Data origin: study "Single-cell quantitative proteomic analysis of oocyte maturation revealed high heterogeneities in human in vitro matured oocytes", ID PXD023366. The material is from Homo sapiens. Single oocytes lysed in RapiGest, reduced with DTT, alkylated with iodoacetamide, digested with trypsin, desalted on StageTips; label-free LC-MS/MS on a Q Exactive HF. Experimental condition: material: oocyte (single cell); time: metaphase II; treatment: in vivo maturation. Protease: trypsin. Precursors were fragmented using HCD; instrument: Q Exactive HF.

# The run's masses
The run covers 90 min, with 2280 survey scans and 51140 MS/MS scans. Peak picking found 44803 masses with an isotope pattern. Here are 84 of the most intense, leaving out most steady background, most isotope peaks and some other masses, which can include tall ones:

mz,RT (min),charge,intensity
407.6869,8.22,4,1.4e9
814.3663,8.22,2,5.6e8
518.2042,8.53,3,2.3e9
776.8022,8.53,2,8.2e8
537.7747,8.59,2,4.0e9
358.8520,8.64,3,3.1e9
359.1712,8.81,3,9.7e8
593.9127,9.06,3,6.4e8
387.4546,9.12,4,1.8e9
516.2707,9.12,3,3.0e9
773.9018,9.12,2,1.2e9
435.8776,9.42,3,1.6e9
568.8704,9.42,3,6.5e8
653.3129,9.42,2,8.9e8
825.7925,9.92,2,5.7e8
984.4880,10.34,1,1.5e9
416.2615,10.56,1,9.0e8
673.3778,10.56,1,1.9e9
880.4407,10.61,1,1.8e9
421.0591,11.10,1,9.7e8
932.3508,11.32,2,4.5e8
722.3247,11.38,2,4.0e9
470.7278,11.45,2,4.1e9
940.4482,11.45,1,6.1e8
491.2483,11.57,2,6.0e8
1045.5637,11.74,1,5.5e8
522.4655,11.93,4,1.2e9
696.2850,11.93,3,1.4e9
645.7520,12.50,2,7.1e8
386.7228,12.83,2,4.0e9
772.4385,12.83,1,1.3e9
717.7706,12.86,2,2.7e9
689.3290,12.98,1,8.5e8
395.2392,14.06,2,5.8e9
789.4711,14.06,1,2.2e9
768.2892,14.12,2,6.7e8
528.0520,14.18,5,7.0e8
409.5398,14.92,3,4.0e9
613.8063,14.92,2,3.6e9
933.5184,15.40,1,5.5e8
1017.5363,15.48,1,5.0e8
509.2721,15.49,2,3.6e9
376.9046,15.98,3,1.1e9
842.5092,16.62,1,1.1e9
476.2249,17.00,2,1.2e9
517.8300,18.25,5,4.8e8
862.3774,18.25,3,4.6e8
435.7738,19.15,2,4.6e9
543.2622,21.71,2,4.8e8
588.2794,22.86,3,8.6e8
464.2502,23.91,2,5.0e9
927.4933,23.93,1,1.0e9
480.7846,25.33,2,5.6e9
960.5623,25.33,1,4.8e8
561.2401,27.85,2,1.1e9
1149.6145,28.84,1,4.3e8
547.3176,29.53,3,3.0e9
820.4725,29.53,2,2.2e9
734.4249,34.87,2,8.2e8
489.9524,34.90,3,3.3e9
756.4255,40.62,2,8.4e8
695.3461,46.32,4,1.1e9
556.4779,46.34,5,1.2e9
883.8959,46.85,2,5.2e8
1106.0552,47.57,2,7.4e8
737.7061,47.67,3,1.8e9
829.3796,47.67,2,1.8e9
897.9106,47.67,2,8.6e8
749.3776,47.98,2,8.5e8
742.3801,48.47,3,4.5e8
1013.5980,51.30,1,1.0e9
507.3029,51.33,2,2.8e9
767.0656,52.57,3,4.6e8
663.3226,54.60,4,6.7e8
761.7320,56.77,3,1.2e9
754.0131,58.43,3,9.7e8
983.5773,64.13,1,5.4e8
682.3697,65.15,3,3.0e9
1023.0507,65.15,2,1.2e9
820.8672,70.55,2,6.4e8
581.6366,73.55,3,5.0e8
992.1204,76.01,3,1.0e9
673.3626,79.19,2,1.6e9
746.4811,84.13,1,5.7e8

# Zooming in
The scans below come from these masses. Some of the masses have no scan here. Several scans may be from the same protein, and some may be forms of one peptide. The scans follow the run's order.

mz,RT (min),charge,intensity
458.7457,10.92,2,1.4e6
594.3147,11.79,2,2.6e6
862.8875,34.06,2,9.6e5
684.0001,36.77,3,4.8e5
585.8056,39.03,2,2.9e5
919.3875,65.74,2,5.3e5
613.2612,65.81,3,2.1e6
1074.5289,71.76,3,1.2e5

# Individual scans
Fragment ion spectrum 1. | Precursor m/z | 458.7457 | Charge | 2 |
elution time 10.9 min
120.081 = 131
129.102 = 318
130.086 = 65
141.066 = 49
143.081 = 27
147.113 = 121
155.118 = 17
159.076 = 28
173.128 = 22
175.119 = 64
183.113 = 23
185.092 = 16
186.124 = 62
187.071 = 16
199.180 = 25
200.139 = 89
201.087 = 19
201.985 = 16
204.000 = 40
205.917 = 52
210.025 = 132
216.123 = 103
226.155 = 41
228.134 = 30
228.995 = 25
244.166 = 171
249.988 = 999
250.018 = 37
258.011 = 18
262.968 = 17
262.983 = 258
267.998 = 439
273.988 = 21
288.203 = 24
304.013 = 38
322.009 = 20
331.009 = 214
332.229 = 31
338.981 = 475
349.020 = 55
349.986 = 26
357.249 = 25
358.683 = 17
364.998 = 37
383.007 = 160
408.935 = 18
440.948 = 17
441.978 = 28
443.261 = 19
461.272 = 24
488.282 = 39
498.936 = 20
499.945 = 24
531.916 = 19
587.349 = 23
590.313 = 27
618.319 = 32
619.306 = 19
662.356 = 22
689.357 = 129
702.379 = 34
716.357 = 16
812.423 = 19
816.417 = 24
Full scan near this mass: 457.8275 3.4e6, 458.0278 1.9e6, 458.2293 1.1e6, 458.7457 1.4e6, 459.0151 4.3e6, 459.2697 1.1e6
Marked peaks:
m/z 175.12: y1 +R
m/z 288.20: y2 +I
m/z 488.28: y4 +EA
m/z 587.35: y5 +V
m/z 702.38: y6 +D
m/z 816.42: y7 +N
m/z 186.12: a2
Candidate: VNDVEAIR at M+1, 0.55 or VN(+0.98)DVEAIR, 0.25
From: Uncharacterized aarF domain-containing protein kinase 5 (ADCK5, Q3MIX3), if the peptide is right

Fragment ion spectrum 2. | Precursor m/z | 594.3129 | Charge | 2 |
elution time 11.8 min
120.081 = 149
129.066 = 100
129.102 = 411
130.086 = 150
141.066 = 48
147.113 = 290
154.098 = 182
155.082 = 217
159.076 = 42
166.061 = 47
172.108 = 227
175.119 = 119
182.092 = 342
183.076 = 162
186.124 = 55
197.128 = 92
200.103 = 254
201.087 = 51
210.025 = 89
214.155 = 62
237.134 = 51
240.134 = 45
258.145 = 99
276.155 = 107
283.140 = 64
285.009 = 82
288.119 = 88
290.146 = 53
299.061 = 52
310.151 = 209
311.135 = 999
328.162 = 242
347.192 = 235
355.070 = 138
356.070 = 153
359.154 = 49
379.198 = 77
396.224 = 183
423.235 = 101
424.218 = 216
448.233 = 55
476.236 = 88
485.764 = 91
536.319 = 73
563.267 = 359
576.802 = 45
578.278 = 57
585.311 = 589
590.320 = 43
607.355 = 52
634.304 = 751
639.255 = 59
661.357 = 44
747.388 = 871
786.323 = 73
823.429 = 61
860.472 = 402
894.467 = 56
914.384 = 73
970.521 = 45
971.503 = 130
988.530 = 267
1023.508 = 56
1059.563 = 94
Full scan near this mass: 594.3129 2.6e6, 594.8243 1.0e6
Marked peaks:
m/z 147.11: y1 +K
m/z 276.16: y2 +E
m/z 347.19: y3 +A
m/z 476.24: y4 +E
m/z 563.27: y5 +S
m/z 634.30: y6 +A
m/z 747.39: y7 +L
m/z 860.47: y8 +I
m/z 988.53: y9 +Q
m/z 1059.56: y10 +A
m/z 200.10: b2 +QA
m/z 328.16: b3 +Q
m/z 129.10: y1-H2O
m/z 130.09: y1-NH3
m/z 258.15: y2-H2O
m/z 970.52: y9-H2O
m/z 971.50: y9-NH3
m/z 485.76: y9-H2O(2+)
m/z 182.09: b2-H2O
m/z 183.08: b2-NH3
m/z 310.15: b3-H2O
m/z 311.14: b3-NH3
m/z 423.24: b4-H2O
m/z 424.22: b4-NH3
m/z 536.32: b5-H2O
m/z 607.36: b6-H2O
m/z 823.43: b8-H2O
m/z 894.47: b9-H2O
m/z 1023.51: b10-H2O
m/z 172.11: a2
m/z 585.31: parent-H2O(2+)
m/z 141.07: AS-H2O internal
m/z 159.08: AS internal
m/z 201.09: EA internal
m/z 288.12: ASE internal
m/z 359.15: ASEA internal
Candidate: QAQILASEAEK, 0.90
From: Stomatin-like protein 2, mitochondrial (STOML2, Q9UJZ1)

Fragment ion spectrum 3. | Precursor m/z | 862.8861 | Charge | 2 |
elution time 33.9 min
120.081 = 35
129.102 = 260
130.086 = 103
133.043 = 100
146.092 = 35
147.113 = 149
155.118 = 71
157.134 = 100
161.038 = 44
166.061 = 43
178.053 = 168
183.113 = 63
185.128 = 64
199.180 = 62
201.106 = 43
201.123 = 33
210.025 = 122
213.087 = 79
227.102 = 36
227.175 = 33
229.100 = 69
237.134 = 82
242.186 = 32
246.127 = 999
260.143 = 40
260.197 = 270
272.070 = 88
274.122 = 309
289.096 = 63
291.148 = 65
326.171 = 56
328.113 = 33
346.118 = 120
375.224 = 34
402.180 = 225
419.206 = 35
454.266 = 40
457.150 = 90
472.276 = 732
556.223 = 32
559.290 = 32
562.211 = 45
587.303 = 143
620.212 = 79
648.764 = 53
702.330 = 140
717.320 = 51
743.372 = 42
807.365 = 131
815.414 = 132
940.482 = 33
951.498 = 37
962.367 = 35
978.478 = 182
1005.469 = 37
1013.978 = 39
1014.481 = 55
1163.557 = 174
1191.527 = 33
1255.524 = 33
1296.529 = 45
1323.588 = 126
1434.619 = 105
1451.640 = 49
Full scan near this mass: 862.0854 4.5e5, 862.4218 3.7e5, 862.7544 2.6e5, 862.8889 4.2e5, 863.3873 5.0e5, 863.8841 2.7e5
Marked peaks:
m/z 147.11: y1 +K
m/z 260.20: y2 +L
m/z 375.22: y3 +D
m/z 472.28: y4 +P
m/z 587.30: y5 +D
m/z 702.33: y6 +D
m/z 815.41: y7 +L
m/z 978.48: y8 +Y
m/z 1163.56: y10 +GQ
m/z 1323.59: y11 +C(+57.02)
m/z 1451.64: y12 +Q
m/z 274.12: b2 +C(+57.02)I
m/z 402.18: b3 +Q
m/z 562.21: b4 +C(+57.02)
m/z 129.10: y1-H2O
m/z 130.09: y1-NH3
m/z 242.19: y2-H2O
m/z 454.27: y4-H2O
m/z 1434.62: y12-NH3
m/z 717.32: y12-H2O(2+)
m/z 133.04: a1
m/z 246.13: a2
m/z 213.09: DP internal
m/z 289.10: QC(+57.02) internal
m/z 326.17: PDL internal
m/z 328.11: DDP internal
m/z 346.12: QC(+57.02)G internal
Candidate: C(+57.02)IQC(+57.02)GQYLDDPDLK, 0.99
From: DNA (cytosine-5)-methyltransferase 1 (DNMT1, P26358)

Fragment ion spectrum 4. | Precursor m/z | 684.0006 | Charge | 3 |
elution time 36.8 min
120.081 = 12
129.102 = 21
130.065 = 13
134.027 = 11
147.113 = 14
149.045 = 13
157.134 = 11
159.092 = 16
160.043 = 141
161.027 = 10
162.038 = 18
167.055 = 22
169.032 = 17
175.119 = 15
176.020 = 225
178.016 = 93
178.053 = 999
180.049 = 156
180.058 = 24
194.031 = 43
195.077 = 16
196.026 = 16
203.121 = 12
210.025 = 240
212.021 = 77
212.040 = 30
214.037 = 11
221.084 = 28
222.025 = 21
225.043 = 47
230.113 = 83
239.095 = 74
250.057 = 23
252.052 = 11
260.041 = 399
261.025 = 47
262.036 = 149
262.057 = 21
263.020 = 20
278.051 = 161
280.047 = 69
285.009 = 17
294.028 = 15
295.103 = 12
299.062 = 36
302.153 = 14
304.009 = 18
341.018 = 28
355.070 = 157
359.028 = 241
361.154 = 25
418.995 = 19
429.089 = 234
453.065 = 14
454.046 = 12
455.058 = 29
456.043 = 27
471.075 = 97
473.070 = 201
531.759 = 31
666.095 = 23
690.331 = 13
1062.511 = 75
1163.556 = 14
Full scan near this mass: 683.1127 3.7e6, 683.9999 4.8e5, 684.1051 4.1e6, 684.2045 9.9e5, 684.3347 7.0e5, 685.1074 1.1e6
Marked peaks:
m/z 175.12: y1 +R
m/z 302.15: y4(2+) +HYQ
m/z 690.33: y5 +S
m/z 1062.51: y8 +PFQ
m/z 531.76: y8(2+)
m/z 1163.56: y9 +T
m/z 230.11: b2 +TQ
m/z 361.15: b3 +M
m/z 120.08: imm. F
Candidate: TQMVALDGATPFQSHYQR, 0.90
From: Zona pellucida sperm-binding protein 1 (ZP1, P60852)

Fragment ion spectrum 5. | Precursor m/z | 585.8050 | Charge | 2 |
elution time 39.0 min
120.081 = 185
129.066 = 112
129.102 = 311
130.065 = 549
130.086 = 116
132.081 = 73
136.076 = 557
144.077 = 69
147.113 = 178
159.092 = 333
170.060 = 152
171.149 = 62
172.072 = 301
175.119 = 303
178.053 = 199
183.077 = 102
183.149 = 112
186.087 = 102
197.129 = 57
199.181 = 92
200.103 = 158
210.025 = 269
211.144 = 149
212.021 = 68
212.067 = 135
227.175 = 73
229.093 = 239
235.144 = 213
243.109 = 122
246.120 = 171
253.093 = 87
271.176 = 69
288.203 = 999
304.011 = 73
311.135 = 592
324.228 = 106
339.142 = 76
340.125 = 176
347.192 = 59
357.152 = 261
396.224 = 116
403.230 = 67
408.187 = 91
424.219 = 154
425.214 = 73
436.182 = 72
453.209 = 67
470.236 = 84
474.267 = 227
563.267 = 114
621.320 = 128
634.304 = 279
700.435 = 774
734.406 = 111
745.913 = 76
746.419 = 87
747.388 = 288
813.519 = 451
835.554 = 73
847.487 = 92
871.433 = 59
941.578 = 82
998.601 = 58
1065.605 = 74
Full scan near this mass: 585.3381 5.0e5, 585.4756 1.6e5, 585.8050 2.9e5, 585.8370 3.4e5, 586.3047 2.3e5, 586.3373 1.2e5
Against scan 2, the neutral mass is about 17.02 Da lighter. Shared peaks include scan 2's y1, y3, y5, y6 and y7.
Marked peaks:
m/z 147.11: y1 +K
m/z 347.19: y3 +AE
m/z 563.27: y5 +SE
m/z 634.30: y6 +A
m/z 747.39: y7 +L
m/z 183.08: b2 +(-17.03)-QA
m/z 311.14: b3 +Q
m/z 424.22: b4 +I
m/z 129.10: y1-H2O
m/z 130.09: y1-NH3
m/z 396.22: a4
Candidate: (-17.03)-QAQILASEAEK, 0.99
From: Stomatin-like protein 2, mitochondrial (STOML2, Q9UJZ1)

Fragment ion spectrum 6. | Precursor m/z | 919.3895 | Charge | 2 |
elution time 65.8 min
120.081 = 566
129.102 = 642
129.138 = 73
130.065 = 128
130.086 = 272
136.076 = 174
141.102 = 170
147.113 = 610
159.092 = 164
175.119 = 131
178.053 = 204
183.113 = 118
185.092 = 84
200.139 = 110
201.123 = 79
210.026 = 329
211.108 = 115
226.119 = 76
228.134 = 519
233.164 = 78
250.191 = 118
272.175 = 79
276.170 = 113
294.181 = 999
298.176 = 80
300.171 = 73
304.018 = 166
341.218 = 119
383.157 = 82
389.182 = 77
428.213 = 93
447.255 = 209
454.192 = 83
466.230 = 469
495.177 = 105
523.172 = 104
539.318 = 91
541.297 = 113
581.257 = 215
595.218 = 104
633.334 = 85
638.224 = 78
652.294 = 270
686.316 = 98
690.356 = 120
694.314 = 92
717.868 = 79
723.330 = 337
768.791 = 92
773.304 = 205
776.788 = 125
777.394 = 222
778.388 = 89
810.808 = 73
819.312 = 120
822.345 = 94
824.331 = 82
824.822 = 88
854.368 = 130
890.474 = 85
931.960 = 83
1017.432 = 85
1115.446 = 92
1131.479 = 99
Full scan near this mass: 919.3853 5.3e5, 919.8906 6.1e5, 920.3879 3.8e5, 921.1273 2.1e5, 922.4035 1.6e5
Marked peaks:
m/z 147.11: y1 +K
m/z 294.18: y2 +F
m/z 466.23: y4 +GD
m/z 581.26: y5 +D
m/z 652.29: y6 +A
m/z 723.33: y7 +A
m/z 854.37: y8 +M
m/z 1017.43: y9 +Y
m/z 1131.48: y10 +N
m/z 228.13: b2 +LN
m/z 341.22: b3 +L
m/z 523.17: b4 +E(+52.91)
m/z 1115.45: b9
m/z 129.10: y1-H2O
m/z 130.09: y1-NH3
m/z 276.17: y2-H2O
m/z 211.11: b2-NH3
m/z 200.14: a2
m/z 495.18: a4
m/z 120.08: imm. F
m/z 136.08: imm. Y
Candidate: LNLEAINYMAADGDFK and an iron(III) ion in place of three protons (+52.911 Da), position not fixed by the fragments, 0.90
From: Galectin-1 (LGALS1, P09382)

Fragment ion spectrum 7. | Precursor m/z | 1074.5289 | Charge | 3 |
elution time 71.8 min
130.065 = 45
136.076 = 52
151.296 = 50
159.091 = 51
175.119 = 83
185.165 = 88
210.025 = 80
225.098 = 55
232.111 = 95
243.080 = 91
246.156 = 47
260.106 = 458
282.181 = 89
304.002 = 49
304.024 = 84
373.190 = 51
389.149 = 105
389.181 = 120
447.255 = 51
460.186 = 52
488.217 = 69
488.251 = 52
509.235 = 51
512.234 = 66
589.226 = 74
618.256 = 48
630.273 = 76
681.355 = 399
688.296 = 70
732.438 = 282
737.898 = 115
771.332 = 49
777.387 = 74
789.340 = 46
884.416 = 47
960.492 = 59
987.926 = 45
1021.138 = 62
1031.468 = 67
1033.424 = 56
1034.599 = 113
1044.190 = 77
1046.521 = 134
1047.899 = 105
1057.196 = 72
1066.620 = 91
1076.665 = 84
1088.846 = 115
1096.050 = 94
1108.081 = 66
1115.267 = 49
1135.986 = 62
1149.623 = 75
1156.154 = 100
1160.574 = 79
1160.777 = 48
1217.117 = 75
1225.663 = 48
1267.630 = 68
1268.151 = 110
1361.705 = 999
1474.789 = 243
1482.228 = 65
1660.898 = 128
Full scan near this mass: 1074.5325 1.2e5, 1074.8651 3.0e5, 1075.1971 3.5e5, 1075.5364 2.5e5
Marked peaks:
m/z 175.12: y1 +R
m/z 246.16: y2 +A
m/z 732.44: y6
m/z 1034.60: y9 +SSK
m/z 1149.62: y10 +D
m/z 1361.71: y12 +PD
m/z 681.36: y12(2+)
m/z 1474.79: y13 +I
m/z 737.90: y13(2+)
m/z 1660.90: y15 +SV
m/z 960.49: y17(2+) +C(+57.02)V
m/z 1046.52: y19(2+) +GD
m/z 1096.05: y20(2+) +V
m/z 1160.57: y21(2+) +E
m/z 1217.12: y22(2+) +L
m/z 260.11: b2 +VC(+57.02)
m/z 373.19: b3 +I
m/z 488.22: b4 +D
m/z 688.30: b6 +AE
m/z 789.34: b7 +T
m/z 1031.47: b9 +LE
m/z 771.33: b7-H2O
m/z 884.42: b8-H2O
m/z 232.11: a2
m/z 389.15: C(+57.02)ID internal
m/z 460.19: C(+57.02)IDA internal
m/z 630.27: PDDSSK internal
m/z 136.08: imm. Y
Candidate: VC(+57.02)IDAETLEVGDC(+57.02)VSVIPDDSSKPLYLAR, 0.99
From: DNA (cytosine-5)-methyltransferase 1 (DNMT1, P26358)

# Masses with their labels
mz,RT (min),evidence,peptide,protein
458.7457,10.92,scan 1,VNDVEAIR at M+1 (uncertain),"ADCK5, if the peptide is right"
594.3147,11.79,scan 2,QAQILASEAEK,STOML2
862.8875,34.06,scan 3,C(+57.02)IQC(+57.02)GQYLDDPDLK,DNMT1
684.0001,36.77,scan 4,TQMVALDGATPFQSHYQR,ZP1
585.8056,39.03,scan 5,(-17.03)-QAQILASEAEK,STOML2
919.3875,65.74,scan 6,LNLEAINYMAADGDFK with an iron(III) ion in place of three protons (+52.911 Da) (unlocalised),LGALS1
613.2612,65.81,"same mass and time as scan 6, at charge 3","LNLEAINYMAADGDFK and an iron(III) ion in place of three protons (+52.911 Da), position not fixed by the fragments",LGALS1
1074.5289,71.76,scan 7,VC(+57.02)IDAETLEVGDC(+57.02)VSVIPDDSSKPLYLAR,DNMT1

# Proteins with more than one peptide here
- Scans 3 and 7: 2 peptides of DNA (cytosine-5)-methyltransferase 1 (DNMT1, P26358). These scans cover residues 353-366 and 750-778 of its 1616 residues.